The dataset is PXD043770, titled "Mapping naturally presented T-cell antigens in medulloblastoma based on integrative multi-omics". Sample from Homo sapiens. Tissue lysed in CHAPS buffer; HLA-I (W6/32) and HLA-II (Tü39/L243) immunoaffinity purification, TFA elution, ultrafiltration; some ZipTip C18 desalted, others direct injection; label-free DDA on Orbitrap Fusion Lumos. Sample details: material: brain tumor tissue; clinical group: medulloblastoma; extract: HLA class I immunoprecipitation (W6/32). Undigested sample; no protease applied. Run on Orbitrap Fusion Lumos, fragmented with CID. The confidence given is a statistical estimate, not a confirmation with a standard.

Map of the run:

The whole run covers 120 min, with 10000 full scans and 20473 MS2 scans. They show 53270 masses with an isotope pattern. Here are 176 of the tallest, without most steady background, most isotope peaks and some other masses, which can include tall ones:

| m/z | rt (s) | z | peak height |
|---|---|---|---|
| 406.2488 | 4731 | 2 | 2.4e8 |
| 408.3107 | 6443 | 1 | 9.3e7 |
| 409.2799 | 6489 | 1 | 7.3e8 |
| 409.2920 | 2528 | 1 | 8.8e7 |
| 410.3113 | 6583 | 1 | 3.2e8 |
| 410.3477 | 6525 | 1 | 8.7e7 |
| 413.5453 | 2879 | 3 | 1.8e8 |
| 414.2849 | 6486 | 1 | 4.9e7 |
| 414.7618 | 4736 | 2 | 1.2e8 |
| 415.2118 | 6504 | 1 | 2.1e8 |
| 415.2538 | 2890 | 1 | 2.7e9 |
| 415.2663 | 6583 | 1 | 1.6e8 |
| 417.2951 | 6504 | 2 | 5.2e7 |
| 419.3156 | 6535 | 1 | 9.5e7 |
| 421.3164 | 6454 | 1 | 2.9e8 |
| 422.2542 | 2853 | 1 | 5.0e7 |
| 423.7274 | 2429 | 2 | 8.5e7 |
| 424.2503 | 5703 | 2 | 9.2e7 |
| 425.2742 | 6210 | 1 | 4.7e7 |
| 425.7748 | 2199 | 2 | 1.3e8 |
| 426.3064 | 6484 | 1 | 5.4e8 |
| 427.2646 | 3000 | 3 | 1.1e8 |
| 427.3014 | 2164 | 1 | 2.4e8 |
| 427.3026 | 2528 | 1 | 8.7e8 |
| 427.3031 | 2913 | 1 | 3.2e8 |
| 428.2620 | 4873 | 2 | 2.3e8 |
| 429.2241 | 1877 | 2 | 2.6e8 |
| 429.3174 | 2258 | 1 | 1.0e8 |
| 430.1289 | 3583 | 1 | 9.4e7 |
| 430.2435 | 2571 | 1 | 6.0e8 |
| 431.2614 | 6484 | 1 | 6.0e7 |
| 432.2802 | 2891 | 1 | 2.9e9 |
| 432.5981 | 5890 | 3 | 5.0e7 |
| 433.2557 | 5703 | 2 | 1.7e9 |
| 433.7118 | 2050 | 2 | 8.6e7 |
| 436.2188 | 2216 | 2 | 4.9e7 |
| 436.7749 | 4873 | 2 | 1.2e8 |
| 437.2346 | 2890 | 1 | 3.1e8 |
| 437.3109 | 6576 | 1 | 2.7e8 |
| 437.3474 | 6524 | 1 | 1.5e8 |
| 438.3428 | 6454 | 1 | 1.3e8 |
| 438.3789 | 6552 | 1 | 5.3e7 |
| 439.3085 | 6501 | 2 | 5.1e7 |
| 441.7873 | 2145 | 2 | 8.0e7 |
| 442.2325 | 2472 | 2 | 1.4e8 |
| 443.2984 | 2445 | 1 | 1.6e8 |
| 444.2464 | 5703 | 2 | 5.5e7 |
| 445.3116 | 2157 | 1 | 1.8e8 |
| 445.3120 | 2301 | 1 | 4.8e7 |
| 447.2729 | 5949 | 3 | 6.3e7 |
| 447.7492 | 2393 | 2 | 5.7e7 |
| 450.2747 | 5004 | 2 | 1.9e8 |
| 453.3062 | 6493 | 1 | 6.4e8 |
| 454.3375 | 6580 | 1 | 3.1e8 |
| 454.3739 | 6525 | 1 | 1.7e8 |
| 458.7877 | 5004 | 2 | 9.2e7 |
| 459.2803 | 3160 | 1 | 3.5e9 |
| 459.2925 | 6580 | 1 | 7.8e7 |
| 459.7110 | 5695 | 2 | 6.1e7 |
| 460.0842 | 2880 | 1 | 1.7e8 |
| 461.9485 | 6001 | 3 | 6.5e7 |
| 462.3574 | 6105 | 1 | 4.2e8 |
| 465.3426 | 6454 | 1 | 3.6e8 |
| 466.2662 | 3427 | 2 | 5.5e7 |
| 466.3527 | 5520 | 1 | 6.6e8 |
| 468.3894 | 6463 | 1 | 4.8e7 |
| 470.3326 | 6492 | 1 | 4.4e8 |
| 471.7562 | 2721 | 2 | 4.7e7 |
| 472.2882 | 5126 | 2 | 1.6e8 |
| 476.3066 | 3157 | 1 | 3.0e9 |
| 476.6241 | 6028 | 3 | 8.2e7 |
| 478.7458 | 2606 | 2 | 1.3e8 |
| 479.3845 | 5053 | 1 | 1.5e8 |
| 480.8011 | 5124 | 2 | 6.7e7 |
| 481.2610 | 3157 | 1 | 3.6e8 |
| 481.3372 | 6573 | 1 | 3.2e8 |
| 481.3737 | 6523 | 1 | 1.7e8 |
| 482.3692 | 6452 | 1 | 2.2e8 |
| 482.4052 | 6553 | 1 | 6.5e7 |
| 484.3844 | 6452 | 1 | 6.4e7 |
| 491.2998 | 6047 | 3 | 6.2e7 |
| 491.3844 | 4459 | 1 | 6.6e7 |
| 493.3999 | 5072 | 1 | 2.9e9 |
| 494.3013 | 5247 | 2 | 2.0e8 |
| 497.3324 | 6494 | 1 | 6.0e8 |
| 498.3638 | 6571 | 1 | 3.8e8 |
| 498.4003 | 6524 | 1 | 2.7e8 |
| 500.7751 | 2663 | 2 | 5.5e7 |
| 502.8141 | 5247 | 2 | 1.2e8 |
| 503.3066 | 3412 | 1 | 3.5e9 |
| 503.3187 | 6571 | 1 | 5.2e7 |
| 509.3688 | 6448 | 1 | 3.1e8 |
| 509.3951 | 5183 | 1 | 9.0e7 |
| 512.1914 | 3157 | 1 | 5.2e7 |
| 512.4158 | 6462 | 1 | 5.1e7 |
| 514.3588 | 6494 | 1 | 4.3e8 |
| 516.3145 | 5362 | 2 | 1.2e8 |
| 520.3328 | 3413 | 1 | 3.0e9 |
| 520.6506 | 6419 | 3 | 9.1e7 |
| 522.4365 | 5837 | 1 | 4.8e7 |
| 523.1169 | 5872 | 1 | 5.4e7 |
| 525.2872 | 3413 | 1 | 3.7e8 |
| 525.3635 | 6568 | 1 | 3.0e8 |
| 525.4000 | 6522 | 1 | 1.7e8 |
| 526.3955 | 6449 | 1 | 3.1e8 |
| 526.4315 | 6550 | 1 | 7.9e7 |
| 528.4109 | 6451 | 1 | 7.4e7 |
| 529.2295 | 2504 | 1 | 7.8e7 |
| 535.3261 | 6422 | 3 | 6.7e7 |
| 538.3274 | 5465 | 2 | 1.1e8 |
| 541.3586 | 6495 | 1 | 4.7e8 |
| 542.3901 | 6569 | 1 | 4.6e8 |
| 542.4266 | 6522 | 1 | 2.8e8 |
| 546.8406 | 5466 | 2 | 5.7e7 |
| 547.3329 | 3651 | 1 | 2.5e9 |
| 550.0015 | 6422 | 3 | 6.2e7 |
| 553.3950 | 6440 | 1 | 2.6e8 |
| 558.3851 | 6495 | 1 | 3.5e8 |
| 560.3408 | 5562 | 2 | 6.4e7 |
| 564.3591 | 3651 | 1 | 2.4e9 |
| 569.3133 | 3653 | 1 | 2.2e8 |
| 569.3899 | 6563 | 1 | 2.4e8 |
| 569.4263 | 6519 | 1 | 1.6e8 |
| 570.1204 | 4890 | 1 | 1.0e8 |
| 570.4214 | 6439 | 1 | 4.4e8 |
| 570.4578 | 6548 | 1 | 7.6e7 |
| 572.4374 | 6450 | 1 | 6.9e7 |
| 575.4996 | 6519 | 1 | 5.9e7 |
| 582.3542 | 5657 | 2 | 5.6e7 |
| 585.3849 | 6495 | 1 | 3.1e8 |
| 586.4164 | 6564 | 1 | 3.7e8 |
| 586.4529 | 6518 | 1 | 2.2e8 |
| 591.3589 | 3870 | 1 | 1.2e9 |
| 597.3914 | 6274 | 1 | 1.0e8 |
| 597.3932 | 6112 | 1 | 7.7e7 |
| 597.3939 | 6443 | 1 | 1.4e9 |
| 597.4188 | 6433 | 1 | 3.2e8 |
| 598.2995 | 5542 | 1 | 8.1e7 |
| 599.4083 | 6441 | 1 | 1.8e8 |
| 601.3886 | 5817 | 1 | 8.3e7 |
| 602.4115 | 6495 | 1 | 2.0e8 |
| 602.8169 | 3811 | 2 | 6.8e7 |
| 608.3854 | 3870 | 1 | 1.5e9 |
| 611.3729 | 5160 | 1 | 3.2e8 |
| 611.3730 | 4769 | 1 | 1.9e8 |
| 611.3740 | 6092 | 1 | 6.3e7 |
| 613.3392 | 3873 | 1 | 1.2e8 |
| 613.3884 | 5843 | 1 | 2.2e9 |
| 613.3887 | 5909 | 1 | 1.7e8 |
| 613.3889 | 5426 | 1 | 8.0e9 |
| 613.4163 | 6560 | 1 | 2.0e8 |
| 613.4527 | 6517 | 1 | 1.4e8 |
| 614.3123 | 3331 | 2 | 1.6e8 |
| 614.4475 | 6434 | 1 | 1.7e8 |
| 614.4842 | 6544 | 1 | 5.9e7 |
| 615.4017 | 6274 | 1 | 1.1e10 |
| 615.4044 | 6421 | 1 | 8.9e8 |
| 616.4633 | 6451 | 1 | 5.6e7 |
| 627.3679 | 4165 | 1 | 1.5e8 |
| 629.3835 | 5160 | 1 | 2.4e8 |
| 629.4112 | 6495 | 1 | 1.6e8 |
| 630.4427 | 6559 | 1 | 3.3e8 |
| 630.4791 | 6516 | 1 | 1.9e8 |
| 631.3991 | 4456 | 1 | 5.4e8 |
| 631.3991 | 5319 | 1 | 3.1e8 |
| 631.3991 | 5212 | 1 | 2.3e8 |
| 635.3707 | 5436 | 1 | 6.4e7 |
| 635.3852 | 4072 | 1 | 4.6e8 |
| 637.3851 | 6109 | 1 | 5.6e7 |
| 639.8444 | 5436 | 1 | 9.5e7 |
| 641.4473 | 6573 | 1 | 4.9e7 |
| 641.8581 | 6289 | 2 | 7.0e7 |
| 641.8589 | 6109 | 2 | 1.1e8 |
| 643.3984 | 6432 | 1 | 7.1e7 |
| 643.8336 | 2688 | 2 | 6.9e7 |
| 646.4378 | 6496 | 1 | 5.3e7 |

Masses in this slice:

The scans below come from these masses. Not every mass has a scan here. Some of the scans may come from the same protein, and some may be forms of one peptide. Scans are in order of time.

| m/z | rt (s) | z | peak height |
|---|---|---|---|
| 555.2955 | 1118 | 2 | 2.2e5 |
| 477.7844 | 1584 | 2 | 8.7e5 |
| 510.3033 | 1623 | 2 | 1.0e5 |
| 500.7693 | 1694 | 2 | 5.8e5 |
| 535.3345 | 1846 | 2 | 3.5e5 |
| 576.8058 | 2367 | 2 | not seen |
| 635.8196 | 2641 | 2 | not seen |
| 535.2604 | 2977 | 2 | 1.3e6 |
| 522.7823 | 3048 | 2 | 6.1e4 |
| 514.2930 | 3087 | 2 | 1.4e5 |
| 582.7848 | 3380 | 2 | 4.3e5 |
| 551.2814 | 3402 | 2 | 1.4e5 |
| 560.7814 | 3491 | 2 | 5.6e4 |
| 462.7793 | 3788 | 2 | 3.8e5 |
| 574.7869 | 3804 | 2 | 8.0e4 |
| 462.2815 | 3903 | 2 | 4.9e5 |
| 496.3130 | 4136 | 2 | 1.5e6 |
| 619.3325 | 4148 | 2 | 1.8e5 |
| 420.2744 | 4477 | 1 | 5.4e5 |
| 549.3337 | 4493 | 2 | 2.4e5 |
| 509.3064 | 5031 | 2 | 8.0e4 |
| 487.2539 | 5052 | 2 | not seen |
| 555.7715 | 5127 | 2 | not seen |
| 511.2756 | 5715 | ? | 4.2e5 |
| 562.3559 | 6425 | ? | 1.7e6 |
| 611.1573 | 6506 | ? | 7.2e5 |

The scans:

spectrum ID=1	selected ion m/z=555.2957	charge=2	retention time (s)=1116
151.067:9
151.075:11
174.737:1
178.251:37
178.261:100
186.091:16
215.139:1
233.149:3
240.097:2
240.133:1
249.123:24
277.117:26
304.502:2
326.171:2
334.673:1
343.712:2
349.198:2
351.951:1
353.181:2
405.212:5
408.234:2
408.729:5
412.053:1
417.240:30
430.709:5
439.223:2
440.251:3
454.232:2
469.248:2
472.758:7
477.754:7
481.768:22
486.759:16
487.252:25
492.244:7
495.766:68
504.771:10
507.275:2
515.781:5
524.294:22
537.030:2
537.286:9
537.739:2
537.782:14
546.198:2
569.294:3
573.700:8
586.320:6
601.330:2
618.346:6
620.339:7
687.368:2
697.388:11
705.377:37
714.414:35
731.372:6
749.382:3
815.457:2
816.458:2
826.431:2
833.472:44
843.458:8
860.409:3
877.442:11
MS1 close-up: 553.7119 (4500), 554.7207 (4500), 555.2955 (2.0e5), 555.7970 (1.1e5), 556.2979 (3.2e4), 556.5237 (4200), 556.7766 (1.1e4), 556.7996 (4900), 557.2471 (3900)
Ranked matches:
  FEKSKEQLT (prob. 0.99)
Fragment ions: y2 = 233.149 | y5 = 618.346 | y6 = 705.377 | y7 = 833.472 | y7^2 = 417.240 | b2 = 277.117 | b3 = 405.212 | b4 = 492.244 | b5 = 620.339 | b6 = 749.382 | b7 = 877.442 | b7^2 = 439.223 | b8^2 = 495.766 | y2-H2O = 215.139 | y6-H2O = 687.368 | y7-H2O = 815.457 | y7-H2O^2 = 408.234 | y7-NH3^2 = 408.729 | y8-H2O^2 = 472.758 | b6-H2O = 731.372 | b7-NH3 = 860.409 | b7-NH3^2 = 430.709 | b8-H2O^2 = 486.759 | b8-NH3^2 = 487.252 | a2 = 249.123

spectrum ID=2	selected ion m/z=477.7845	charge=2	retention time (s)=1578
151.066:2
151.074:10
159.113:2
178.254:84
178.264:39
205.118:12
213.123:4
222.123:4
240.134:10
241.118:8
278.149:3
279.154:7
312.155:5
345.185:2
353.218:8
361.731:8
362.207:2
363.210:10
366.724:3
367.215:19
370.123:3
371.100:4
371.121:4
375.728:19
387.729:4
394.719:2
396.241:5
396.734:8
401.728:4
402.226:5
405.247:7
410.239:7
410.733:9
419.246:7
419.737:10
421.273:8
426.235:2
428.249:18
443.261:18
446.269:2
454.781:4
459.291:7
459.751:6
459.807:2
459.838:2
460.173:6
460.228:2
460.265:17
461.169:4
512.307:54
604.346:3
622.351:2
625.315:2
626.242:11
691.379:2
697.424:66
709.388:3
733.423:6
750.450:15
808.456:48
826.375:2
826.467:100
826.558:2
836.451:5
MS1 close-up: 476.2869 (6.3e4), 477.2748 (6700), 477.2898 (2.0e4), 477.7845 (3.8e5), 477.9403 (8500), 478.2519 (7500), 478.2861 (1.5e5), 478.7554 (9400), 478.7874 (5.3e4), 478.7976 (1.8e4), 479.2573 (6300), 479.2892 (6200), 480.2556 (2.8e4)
Ranked matches:
  KEGKPPISV (prob. 0.99)
Fragment ions: y2 = 205.118 | y5 = 512.307 | y7 = 697.424 | y8 = 826.467 | b4 = 443.261 | b7 = 750.450 | b7^2 = 375.728 | b8^2 = 419.246 | y8-H2O = 808.456 | b2-H2O = 240.134 | b2-NH3 = 241.118 | b4-NH3 = 426.235 | b7-NH3 = 733.423 | b7-H2O^2 = 366.724 | b7-NH3^2 = 367.215 | b8-H2O^2 = 410.239 | b8-NH3^2 = 410.733

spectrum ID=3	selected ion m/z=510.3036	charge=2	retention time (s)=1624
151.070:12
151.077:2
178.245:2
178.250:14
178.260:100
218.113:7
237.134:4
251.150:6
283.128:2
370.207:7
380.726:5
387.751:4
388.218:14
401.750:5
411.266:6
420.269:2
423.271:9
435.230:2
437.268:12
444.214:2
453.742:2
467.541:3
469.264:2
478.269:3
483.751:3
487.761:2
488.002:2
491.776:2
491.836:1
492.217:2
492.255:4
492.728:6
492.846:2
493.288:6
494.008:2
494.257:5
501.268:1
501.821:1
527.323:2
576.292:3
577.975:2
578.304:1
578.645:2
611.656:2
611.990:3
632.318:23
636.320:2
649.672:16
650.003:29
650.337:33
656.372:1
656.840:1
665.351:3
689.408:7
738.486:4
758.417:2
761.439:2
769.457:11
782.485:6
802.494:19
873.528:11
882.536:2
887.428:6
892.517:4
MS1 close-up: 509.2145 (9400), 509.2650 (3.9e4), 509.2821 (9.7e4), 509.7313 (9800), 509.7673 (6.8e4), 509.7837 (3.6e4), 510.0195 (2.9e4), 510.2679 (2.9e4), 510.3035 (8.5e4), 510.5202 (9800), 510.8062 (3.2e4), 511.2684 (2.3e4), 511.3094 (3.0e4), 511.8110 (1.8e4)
Ranked matches:
  HLKNPVIAQ (prob. 0.99)
Fragment ions: y2 = 218.113 | y5 = 527.323 | y7 = 769.457 | y8 = 882.536 | b2 = 251.150 | b4 = 493.288 | b6 = 689.408 | b7 = 802.494 | b7^2 = 401.750 | b8 = 873.528 | b8^2 = 437.268

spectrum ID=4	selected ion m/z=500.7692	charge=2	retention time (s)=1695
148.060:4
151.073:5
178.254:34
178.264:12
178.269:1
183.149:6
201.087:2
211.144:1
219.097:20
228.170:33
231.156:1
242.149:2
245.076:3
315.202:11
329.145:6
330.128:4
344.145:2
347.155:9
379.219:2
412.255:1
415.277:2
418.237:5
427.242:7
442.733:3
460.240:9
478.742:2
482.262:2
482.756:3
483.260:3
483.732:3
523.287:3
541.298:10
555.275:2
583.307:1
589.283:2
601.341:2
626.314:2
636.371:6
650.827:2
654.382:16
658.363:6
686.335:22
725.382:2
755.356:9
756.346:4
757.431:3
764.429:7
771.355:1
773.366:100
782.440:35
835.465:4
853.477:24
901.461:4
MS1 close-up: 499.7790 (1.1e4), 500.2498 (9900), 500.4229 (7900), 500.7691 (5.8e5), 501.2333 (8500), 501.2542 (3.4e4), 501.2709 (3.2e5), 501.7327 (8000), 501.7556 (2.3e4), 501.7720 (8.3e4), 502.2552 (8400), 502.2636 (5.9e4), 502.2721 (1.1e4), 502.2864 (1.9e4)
Ranked matches:
  VKSPELQAE (prob. 0.99)
Fragment ions: y1 = 148.060 | y2 = 219.097 | y3 = 347.155 | y4 = 460.240 | y5 = 589.283 | y6 = 686.335 | y7 = 773.366 | y8 = 901.461 | b2 = 228.170 | b3 = 315.202 | b4 = 412.255 | b5 = 541.298 | b6 = 654.382 | b7 = 782.440 | b8 = 853.477 | b8^2 = 427.242 | y2-H2O = 201.087 | y3-H2O = 329.145 | y3-NH3 = 330.128 | y7-H2O = 755.356 | y7-NH3 = 756.346 | b2-NH3 = 211.144 | b5-H2O = 523.287 | b6-H2O = 636.371 | b7-H2O = 764.429 | b8-H2O = 835.465 | b8-H2O^2 = 418.237 | int. LQ = 242.149

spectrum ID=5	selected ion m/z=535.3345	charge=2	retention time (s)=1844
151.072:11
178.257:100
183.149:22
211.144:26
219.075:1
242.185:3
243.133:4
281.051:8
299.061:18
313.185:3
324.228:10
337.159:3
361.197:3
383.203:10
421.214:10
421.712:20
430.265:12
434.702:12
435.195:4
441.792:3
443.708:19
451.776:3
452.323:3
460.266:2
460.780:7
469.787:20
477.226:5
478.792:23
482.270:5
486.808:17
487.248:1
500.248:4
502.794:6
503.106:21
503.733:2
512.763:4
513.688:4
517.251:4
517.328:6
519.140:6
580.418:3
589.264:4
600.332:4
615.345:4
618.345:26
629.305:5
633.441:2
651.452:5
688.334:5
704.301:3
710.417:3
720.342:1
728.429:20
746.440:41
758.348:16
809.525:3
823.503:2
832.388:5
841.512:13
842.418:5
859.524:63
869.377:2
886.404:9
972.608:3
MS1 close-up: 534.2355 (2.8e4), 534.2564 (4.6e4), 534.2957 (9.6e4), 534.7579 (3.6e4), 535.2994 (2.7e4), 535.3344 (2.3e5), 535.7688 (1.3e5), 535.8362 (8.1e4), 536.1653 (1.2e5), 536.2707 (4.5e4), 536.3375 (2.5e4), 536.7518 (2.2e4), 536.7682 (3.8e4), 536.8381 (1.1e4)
Ranked matches:
  PLIKKAGTEL (prob. 0.99)
Fragment ions: y6 = 618.345 | y7 = 746.440 | y8 = 859.524 | y8^2 = 430.265 | y9 = 972.608 | y9^2 = 486.808 | b2 = 211.144 | b3 = 324.228 | b4 = 452.323 | b5 = 580.418 | b6 = 651.452 | b8 = 809.525 | b9^2 = 469.787 | y2-H2O = 243.133 | y6-H2O = 600.332 | y7-H2O = 728.429 | y8-H2O = 841.512 | b6-H2O = 633.441 | b9-H2O^2 = 460.780 | a2 = 183.149 | int. IK = 242.185

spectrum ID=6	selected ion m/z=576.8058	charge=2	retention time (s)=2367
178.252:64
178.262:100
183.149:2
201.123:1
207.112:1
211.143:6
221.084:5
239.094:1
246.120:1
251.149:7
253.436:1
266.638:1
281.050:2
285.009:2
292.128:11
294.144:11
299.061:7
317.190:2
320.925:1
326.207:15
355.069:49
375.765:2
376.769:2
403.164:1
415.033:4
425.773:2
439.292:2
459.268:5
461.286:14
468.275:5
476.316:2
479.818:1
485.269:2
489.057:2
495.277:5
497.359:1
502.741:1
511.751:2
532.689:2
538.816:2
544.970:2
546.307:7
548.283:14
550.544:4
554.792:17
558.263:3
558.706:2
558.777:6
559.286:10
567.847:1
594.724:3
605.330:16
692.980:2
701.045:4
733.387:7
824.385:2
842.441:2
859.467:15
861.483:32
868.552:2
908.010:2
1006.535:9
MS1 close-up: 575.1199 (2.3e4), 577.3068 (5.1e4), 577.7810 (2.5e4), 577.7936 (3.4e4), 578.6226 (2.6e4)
Ranked matches:
  YQKQPTIFQ (prob. 0.99)
Fragment ions: y2 = 294.144 | y5 = 605.330 | y6 = 733.387 | y7 = 861.483 | y8^2 = 495.277 | b2 = 292.128 | b4 = 548.283 | b7 = 859.467 | b8 = 1006.535 | b7-NH3 = 842.441

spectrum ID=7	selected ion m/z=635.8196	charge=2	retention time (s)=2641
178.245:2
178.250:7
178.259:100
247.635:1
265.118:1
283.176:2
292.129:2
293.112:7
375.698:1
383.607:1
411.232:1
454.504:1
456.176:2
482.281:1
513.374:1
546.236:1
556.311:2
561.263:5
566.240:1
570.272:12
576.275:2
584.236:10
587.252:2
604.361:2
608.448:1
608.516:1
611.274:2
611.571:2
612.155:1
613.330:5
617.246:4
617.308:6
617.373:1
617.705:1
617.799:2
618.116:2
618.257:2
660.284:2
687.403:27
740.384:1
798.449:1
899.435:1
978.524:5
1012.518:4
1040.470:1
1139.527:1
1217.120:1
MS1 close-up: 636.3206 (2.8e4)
Ranked matches:
  YEYQPGKSSVL (prob. 0.99)
Fragment ions: y7 = 687.403 | y9 = 978.524 | b2 = 293.112 | b3 = 456.176 | b4 = 584.236 | b9 = 1040.470 | b10 = 1139.527 | b10^2 = 570.272 | b10-H2O^2 = 561.263 | a2 = 265.118 | int. PGK = 283.176 | int. QPGK = 411.232 | int. PGKSSV = 556.311

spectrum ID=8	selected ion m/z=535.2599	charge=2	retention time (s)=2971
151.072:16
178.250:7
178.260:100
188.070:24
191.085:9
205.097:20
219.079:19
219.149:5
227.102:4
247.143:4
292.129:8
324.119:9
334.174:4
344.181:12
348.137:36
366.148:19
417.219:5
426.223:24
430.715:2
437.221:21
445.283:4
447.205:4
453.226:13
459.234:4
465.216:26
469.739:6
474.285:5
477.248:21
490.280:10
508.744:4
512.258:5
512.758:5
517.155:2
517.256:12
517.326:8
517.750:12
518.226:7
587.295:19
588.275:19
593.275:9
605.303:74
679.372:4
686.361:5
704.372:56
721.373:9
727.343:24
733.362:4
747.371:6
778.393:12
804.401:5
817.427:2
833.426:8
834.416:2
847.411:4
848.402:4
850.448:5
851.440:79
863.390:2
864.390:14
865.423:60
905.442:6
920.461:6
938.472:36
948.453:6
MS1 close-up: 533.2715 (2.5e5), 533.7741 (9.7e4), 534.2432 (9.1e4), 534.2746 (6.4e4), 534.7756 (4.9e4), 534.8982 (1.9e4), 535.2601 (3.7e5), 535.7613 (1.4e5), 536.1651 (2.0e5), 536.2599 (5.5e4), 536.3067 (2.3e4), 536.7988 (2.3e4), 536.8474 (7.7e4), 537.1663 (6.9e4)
Ranked matches:
  MSFVQKGSW (prob. 0.99)
Fragment ions: y1 = 205.097 | y2 = 292.129 | y4 = 477.248 | y5 = 605.303 | y6 = 704.372 | y7 = 851.440 | y7^2 = 426.223 | y8 = 938.472 | y8^2 = 469.739 | b2 = 219.079 | b3 = 366.148 | b4 = 465.216 | b5 = 593.275 | b6 = 721.373 | b7 = 778.393 | b8 = 865.423 | y4-H2O = 459.234 | y5-H2O = 587.295 | y5-NH3 = 588.275 | y6-H2O = 686.361 | y7-H2O = 833.426 | y7-NH3 = 834.416 | y7-H2O^2 = 417.219 | y8-H2O = 920.461 | b3-H2O = 348.137 | b4-H2O = 447.205 | b8-H2O = 847.411 | b8-NH3 = 848.402 | a2 = 191.085 | a4 = 437.221 | int. FV-CO = 219.149 | int. FV = 247.143 | int. SFV = 334.174

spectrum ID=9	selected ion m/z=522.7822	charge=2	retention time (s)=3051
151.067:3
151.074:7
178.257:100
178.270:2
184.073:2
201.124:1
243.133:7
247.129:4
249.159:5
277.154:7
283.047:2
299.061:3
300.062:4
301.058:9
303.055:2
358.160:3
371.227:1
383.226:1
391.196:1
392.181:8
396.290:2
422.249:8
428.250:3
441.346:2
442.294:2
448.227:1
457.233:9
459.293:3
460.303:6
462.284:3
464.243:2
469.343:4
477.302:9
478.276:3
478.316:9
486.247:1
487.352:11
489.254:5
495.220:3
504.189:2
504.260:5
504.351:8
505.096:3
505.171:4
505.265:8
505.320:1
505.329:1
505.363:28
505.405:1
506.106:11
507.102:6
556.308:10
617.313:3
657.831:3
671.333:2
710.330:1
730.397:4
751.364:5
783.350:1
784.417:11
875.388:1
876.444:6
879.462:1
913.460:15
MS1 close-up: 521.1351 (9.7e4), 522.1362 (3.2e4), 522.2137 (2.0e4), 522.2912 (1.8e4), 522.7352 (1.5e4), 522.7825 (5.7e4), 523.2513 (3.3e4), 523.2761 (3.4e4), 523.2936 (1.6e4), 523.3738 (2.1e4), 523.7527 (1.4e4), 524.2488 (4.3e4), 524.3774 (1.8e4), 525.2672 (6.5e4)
Ranked matches:
  GEKLQDLEL (prob. 0.99)
Fragment ions: y4 = 489.254 | y5 = 617.313 | y6 = 730.397 | b4 = 428.250 | b5 = 556.308 | b6 = 671.333 | b7 = 784.417 | b8 = 913.460 | b8^2 = 457.233 | y2-H2O = 243.133 | b8-H2O^2 = 448.227

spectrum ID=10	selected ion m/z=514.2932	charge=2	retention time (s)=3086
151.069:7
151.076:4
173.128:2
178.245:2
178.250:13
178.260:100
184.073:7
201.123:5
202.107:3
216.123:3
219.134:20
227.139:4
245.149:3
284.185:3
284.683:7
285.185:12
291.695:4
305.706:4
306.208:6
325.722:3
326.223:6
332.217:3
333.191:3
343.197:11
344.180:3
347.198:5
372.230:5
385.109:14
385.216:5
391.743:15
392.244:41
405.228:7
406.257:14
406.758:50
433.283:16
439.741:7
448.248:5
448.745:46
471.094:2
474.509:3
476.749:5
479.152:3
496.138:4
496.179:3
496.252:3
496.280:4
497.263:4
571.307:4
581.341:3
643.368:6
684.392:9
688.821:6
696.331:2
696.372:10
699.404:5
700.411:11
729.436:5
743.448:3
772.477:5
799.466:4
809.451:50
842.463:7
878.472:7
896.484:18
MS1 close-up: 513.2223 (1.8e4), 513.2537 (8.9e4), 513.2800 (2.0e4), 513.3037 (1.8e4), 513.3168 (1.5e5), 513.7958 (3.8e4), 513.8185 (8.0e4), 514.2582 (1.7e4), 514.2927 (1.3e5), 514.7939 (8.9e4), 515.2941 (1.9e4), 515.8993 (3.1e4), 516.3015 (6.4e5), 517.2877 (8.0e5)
Ranked matches:
  VERPVDISL (prob. 0.99)
Fragment ions: y2 = 219.134 | y3 = 332.217 | y6 = 643.368 | y7 = 799.466 | b3 = 385.216 | b5 = 581.341 | b6 = 696.372 | b7 = 809.451 | b7^2 = 405.228 | b8 = 896.484 | b8^2 = 448.745 | b8-H2O = 878.472 | b8-H2O^2 = 439.741 | a2 = 201.123

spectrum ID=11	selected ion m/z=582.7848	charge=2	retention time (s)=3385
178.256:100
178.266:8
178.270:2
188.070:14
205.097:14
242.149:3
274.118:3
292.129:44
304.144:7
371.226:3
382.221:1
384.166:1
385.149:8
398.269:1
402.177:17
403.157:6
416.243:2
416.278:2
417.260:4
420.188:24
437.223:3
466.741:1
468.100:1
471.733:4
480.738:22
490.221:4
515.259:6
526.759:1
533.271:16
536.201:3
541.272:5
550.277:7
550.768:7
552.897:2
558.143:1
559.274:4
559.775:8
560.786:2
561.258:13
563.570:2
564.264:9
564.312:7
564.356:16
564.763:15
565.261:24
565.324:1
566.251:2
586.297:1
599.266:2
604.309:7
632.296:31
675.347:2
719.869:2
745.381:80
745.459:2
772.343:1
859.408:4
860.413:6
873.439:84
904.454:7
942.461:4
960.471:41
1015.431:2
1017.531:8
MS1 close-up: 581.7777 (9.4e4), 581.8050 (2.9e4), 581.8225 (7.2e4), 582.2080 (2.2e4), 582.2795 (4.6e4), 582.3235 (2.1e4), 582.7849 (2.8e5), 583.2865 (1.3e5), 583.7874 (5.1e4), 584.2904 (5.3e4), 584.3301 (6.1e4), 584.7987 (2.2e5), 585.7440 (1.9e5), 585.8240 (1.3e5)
Ranked matches:
  RM[Oxidation]WAAIQSW (prob. 0.99)
Fragment ions: y1 = 205.097 | y2 = 292.129 | y3 = 420.188 | y4 = 533.271 | y5 = 604.309 | y6 = 675.347 | b2 = 304.144 | b3 = 490.221 | b4 = 561.258 | b5 = 632.296 | b6 = 745.381 | b7 = 873.439 | b7^2 = 437.223 | b8 = 960.471 | b8^2 = 480.738 | y2-H2O = 274.118 | y3-H2O = 402.177 | y3-NH3 = 403.157 | y4-H2O = 515.259 | y5-H2O = 586.297 | b8-H2O = 942.461 | b8-H2O^2 = 471.733 | int. IQ = 242.149

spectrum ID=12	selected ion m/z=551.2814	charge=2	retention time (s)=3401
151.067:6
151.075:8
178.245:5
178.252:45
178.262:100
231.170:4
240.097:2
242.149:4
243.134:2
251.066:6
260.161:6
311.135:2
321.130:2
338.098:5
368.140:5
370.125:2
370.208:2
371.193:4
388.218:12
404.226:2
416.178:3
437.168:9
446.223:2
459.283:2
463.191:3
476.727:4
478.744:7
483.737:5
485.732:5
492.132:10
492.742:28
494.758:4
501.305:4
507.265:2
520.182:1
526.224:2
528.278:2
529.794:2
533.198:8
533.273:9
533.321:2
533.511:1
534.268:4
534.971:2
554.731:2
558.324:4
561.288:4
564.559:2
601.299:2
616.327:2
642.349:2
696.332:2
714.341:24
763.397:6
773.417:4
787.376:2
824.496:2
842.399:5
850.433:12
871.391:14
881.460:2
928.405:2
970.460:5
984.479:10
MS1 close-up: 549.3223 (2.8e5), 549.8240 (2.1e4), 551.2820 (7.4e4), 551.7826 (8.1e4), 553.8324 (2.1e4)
Ranked matches:
  [Acetyl]-ASQSQGIQQL (prob. 0.99)
Fragment ions: y2 = 260.161 | y3 = 388.218 | y4 = 501.305 | y5 = 558.324 | y7 = 773.417 | b4 = 416.178 | b7 = 714.341 | b8 = 842.399 | b9 = 970.460 | y2-H2O = 242.149 | y2-NH3 = 243.134 | y3-H2O = 370.208 | y3-NH3 = 371.193 | b3-H2O = 311.135 | b5-H2O = 526.224 | b7-H2O = 696.332

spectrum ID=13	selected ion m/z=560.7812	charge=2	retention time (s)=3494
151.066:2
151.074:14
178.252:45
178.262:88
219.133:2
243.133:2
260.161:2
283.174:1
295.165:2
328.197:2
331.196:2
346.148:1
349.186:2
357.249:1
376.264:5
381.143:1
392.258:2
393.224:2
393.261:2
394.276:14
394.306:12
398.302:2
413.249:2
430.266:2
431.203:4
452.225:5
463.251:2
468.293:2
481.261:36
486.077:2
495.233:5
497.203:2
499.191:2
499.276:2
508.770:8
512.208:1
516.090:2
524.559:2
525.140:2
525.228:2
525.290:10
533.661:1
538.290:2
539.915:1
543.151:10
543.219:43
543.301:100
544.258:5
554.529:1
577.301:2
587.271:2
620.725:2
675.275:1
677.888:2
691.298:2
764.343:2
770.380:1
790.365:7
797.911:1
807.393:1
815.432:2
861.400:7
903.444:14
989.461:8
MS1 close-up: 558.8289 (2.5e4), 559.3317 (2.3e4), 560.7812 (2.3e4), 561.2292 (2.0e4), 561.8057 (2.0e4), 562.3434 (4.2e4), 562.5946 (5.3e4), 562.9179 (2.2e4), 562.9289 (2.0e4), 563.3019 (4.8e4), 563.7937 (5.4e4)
Ranked matches:
  AEITEM[Oxidation]VAQL (prob. 0.90)
Fragment ions: y2 = 260.161 | y3 = 331.196 | y4 = 430.266 | y5 = 577.301 | y7 = 807.393 | b5 = 544.258 | b6 = 691.298 | b7 = 790.365 | b8 = 861.400 | b9 = 989.461 | y2-NH3 = 243.133 | y8-NH3 = 903.444

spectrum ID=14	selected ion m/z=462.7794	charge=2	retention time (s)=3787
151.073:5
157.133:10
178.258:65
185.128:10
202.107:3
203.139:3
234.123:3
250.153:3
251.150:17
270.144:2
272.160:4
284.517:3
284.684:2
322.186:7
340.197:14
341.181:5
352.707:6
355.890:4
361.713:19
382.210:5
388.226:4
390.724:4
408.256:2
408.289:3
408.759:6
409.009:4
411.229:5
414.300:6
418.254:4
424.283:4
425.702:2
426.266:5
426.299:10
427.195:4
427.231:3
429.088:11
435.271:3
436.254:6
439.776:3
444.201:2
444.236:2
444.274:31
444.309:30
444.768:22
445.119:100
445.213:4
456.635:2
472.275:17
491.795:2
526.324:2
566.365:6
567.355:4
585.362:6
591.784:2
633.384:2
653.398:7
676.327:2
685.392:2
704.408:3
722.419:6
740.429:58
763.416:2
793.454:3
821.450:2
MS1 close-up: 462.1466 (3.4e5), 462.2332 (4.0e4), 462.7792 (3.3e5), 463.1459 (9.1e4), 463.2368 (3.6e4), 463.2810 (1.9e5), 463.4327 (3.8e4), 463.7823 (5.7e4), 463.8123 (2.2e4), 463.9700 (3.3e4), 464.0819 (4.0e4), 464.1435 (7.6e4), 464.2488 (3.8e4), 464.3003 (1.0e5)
Ranked matches:
  ALSSLIHAL (prob. 0.99)
Fragment ions: y2 = 203.139 | y3 = 340.197 | y5 = 566.365 | y6 = 653.398 | y7 = 740.429 | b2 = 185.128 | b3 = 272.160 | b5 = 472.275 | b6 = 585.362 | b7 = 722.419 | b7^2 = 361.713 | b8 = 793.454 | y3-H2O = 322.186 | y4-H2O = 435.271 | y8-H2O^2 = 418.254 | b4-H2O = 341.181 | b7-H2O = 704.408 | b7-H2O^2 = 352.707 | b8-H2O^2 = 388.226 | a2 = 157.133

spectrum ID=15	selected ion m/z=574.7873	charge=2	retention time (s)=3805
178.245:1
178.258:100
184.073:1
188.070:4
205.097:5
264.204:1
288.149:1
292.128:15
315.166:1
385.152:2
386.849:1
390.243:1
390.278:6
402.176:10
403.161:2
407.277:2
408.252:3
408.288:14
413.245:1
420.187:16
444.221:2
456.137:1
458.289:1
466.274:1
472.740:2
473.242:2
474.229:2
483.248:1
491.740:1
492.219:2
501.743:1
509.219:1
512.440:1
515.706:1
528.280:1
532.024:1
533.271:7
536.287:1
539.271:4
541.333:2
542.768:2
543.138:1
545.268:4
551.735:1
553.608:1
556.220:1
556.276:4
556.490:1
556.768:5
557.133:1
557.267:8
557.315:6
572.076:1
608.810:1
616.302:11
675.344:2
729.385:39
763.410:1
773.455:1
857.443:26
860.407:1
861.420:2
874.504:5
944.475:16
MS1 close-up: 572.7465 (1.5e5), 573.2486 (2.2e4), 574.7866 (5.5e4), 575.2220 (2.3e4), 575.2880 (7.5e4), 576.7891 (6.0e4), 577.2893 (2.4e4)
Relative to scan 11, the neutral mass is about 16.00 Da lighter. Shared peaks include that scan's y1, y2, y3, y4 and y6. Moved by the same mass: that scan's b2 to 288.149, b3 to 474.229, b4 to 545.268, b5 to 616.302, b6 to 729.385.
Ranked matches:
  RMWAAIQSW (prob. 0.99)
Fragment ions: y1 = 205.097 | y2 = 292.128 | y3 = 420.187 | y4 = 533.271 | y6 = 675.344 | y7 = 861.420 | b2 = 288.149 | b3 = 474.229 | b4 = 545.268 | b5 = 616.302 | b6 = 729.385 | b7 = 857.443 | b8 = 944.475 | b8^2 = 472.740 | y3-H2O = 402.176 | y3-NH3 = 403.161

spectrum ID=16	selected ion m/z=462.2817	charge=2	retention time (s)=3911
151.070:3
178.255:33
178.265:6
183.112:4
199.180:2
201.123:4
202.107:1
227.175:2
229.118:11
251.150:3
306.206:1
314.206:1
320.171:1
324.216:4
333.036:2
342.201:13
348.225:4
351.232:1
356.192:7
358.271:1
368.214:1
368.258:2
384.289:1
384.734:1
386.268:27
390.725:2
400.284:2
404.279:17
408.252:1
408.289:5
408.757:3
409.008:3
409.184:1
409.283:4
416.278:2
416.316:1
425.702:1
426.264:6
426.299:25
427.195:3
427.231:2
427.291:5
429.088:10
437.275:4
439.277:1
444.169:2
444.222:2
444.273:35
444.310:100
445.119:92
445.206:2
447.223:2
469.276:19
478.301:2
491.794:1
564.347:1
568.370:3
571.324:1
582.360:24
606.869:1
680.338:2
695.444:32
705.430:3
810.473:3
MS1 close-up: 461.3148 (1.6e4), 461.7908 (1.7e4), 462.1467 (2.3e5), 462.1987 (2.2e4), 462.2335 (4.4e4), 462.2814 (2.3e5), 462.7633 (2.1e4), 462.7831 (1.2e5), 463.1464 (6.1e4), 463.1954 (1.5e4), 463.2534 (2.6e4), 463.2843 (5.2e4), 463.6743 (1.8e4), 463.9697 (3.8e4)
Ranked matches:
  LDIIIHSL (prob. 0.99)
Fragment ions: y3 = 356.192 | y4 = 469.276 | y5 = 582.360 | y6 = 695.444 | y6^2 = 348.225 | y7 = 810.473 | b2 = 229.118 | b3 = 342.201 | b5 = 568.370 | b6 = 705.430 | y5-H2O = 564.347 | b4-H2O = 437.275 | a2 = 201.123 | a3 = 314.206

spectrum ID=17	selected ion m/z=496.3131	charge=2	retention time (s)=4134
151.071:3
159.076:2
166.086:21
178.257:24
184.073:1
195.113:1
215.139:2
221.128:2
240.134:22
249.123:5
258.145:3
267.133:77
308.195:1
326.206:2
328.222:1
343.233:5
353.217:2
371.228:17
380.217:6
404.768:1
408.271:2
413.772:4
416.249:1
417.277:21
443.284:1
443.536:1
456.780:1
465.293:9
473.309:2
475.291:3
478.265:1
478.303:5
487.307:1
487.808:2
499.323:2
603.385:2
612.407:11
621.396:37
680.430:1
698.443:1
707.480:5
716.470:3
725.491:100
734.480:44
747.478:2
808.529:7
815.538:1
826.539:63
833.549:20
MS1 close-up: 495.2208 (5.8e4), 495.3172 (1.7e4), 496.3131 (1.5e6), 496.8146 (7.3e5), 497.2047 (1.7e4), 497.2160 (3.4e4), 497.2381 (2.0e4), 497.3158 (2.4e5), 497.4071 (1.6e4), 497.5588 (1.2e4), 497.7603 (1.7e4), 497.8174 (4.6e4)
Ranked matches:
  GTVLKIITF (prob. 0.99)
Fragment ions: y1 = 166.086 | y2 = 267.133 | y3 = 380.217 | y5 = 621.396 | y6 = 734.480 | y7 = 833.549 | y7^2 = 417.277 | b2 = 159.076 | b3 = 258.145 | b4 = 371.228 | b5 = 499.323 | b6 = 612.407 | b7 = 725.491 | b8 = 826.539 | b8^2 = 413.772 | y2-H2O = 249.123 | y4-H2O = 475.291 | y5-H2O = 603.385 | y6-H2O = 716.470 | y7-H2O = 815.538 | y7-H2O^2 = 408.271 | b3-H2O = 240.134 | b4-H2O = 353.217 | b7-H2O = 707.480 | b8-H2O = 808.529 | b8-H2O^2 = 404.768 | a4 = 343.233 | precursor-H2O^2 = 487.307 | int. IT = 215.139 | int. IIT = 328.222

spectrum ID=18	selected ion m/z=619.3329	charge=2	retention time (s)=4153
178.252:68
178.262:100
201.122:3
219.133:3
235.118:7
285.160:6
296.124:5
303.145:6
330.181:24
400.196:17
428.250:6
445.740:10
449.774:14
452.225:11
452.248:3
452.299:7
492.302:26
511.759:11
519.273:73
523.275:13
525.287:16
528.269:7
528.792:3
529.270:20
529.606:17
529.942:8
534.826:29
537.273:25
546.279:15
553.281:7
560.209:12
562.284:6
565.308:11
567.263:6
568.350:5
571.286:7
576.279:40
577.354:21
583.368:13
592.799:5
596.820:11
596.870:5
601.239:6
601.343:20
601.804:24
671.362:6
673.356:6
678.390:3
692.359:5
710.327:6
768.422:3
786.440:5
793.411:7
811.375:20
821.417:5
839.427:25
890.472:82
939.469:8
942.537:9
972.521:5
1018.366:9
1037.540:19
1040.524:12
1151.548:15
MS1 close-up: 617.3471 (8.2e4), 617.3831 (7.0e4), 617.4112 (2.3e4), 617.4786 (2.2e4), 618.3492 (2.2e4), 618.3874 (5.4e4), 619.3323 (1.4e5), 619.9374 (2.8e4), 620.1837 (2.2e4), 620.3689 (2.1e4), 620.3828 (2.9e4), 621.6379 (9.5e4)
Ranked matches:
  VTFPDIIRNY (prob. 0.99)
Fragment ions: y2 = 296.124 | y3 = 452.225 | y4 = 565.308 | y5 = 678.390 | y6 = 793.411 | y7 = 890.472 | y7^2 = 445.740 | y8 = 1037.540 | y8^2 = 519.273 | b2 = 201.122 | b6 = 673.356 | b7 = 786.440 | b8 = 942.537 | b9^2 = 528.792 | b3-H2O = 330.181 | b7-H2O = 768.422

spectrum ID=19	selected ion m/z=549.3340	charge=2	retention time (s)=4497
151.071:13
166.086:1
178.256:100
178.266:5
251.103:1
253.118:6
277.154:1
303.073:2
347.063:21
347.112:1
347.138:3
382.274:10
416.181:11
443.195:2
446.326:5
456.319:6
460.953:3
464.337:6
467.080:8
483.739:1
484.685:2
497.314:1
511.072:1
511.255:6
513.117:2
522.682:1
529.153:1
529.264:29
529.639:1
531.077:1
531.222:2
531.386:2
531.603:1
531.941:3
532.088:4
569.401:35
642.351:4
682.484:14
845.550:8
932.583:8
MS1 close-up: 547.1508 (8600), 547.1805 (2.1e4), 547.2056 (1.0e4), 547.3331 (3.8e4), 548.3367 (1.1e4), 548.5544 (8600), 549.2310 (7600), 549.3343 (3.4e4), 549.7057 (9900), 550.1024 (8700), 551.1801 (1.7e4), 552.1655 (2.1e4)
Ranked matches:
  KTLLIIYSF (prob. 0.99)
Fragment ions: y1 = 166.086 | y2 = 253.118 | y3 = 416.181 | y4 = 529.264 | y5 = 642.351 | b4 = 456.319 | b5 = 569.401 | b6 = 682.484 | b7 = 845.550 | b8 = 932.583 | y4-H2O = 511.255

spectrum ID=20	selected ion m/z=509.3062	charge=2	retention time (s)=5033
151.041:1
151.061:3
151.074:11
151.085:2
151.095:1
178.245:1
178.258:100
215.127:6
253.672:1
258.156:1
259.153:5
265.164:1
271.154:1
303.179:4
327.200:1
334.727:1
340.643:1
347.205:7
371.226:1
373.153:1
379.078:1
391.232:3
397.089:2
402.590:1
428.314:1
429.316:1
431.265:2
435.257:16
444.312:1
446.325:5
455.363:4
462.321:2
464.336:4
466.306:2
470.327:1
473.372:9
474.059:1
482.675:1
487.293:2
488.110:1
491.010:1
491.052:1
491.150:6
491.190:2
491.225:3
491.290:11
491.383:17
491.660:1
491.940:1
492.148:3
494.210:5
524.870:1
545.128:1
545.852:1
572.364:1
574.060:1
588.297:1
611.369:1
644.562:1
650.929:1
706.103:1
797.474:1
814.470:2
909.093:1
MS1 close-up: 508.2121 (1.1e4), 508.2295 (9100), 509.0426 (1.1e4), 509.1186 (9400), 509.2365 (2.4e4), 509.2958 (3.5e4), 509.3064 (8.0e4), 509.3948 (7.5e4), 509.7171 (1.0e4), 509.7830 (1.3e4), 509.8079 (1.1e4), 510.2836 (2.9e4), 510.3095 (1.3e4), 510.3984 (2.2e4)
Ranked matches: no confident match

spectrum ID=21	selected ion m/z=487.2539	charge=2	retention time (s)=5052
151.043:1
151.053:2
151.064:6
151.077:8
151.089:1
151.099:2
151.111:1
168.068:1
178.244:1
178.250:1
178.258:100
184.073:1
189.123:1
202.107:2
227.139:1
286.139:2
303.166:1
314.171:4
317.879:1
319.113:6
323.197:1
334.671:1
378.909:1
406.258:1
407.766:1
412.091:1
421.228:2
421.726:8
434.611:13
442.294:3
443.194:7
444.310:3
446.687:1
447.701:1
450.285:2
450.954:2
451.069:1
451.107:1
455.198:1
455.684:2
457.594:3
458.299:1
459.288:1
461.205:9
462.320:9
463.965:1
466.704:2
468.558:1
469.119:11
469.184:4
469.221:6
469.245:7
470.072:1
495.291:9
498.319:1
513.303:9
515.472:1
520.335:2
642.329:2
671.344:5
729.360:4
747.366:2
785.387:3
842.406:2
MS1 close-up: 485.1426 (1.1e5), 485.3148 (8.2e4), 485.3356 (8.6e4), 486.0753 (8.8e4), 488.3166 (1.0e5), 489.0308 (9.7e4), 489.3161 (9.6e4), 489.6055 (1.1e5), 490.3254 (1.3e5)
Ranked matches:
  [Acetyl]-ALSM[Oxidation]PLNGL (prob. 0.99)
Fragment ions: y2 = 189.123 | y3 = 303.166 | y5 = 513.303 | y7 = 747.366 | b2 = 227.139 | b3 = 314.171 | b4 = 461.205 | b6 = 671.344 | b7 = 785.387 | b8 = 842.406 | y3-NH3 = 286.139 | y7-H2O = 729.360 | b4-H2O = 443.194

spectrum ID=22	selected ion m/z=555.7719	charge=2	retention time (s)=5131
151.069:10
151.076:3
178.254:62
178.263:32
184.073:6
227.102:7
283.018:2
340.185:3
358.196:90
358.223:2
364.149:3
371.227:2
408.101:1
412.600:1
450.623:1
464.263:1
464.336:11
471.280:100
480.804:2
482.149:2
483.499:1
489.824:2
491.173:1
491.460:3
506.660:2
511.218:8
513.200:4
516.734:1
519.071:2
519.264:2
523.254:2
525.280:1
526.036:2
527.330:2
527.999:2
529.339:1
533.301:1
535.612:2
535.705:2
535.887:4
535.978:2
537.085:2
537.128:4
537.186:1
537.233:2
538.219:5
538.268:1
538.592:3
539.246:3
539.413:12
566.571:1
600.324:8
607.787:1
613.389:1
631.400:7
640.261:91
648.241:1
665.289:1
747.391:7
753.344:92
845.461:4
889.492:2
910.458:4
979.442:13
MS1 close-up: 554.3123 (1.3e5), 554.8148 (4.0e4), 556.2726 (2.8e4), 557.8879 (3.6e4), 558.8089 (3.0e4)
Ranked matches:
  AEYFELPEL (prob. 0.99)
Fragment ions: y3 = 358.196 | y4 = 471.280 | y5 = 600.324 | y6 = 747.391 | y7 = 910.458 | b3 = 364.149 | b4 = 511.218 | b5 = 640.261 | b6 = 753.344 | b8 = 979.442 | y3-H2O = 340.185 | int. PE = 227.102

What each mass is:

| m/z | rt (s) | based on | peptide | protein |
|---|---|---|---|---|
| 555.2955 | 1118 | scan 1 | FEKSKEQLT | APOA2 |
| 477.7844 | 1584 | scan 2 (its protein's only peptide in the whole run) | KEGKPPISV | AP1M1 (rests on one peptide) |
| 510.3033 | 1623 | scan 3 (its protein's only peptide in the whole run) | HLKNPVIAQ | STIP1 (rests on one peptide) |
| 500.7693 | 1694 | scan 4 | VKSPELQAE | APOA2 |
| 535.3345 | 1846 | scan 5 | PLIKKAGTEL | APOA2 |
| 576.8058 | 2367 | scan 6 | YQKQPTIFQ | RPS11 |
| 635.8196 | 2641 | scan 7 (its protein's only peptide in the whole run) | YEYQPGKSSVL | SORBS1 (rests on one peptide) |
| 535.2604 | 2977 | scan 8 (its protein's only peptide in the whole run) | MSFVQKGSW | COL3A1 (rests on one peptide) |
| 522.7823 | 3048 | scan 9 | GEKLQDLEL | HDLBP |
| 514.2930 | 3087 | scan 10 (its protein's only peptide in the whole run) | VERPVDISL | SH3BP2 (rests on one peptide) |
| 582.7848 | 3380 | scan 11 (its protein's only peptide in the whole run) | RM[Oxidation]WAAIQSW | ZER1 (rests on one peptide) |
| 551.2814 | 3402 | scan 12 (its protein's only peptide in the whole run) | [Acetyl]-ASQSQGIQQL | ATP6V1G1 (or a close relative) (rests on one peptide) |
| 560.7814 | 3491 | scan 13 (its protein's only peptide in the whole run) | AEITEM[Oxidation]VAQL | FARP1 (rests on one peptide) |
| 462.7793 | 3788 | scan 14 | ALSSLIHAL | XRCC5 |
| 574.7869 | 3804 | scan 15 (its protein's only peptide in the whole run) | RMWAAIQSW | ZER1 (rests on one peptide) |
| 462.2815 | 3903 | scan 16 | LDIIIHSL | XRCC5 |
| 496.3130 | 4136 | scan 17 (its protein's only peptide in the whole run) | GTVLKIITF | PTBP3 (or a close relative) (rests on one peptide) |
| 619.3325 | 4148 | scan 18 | VTFPDIIRNY | STAT1 |
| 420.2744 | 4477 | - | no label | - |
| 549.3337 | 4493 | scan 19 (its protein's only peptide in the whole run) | KTLLIIYSF | TSPAN7 (rests on one peptide) |
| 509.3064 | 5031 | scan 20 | no label | - |
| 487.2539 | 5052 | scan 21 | [Acetyl]-ALSM[Oxidation]PLNGL | CLIC4 |
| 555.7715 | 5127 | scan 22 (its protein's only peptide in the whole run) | AEYFELPEL | KCTD12 (rests on one peptide) |
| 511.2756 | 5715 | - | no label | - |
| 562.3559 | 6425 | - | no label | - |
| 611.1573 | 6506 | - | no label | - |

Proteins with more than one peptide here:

- Scans 1, 4 and 5: 3 peptides of Apolipoprotein A-II (APOA2, P02652). These scans cover residues 52-60 and 65-83 of its 100 residues.
- Scans 14 and 16: 2 peptides of X-ray repair cross-complementing protein 5 (XRCC5, P13010). These scans cover residues 147-154 and 376-384 of its 732 residues.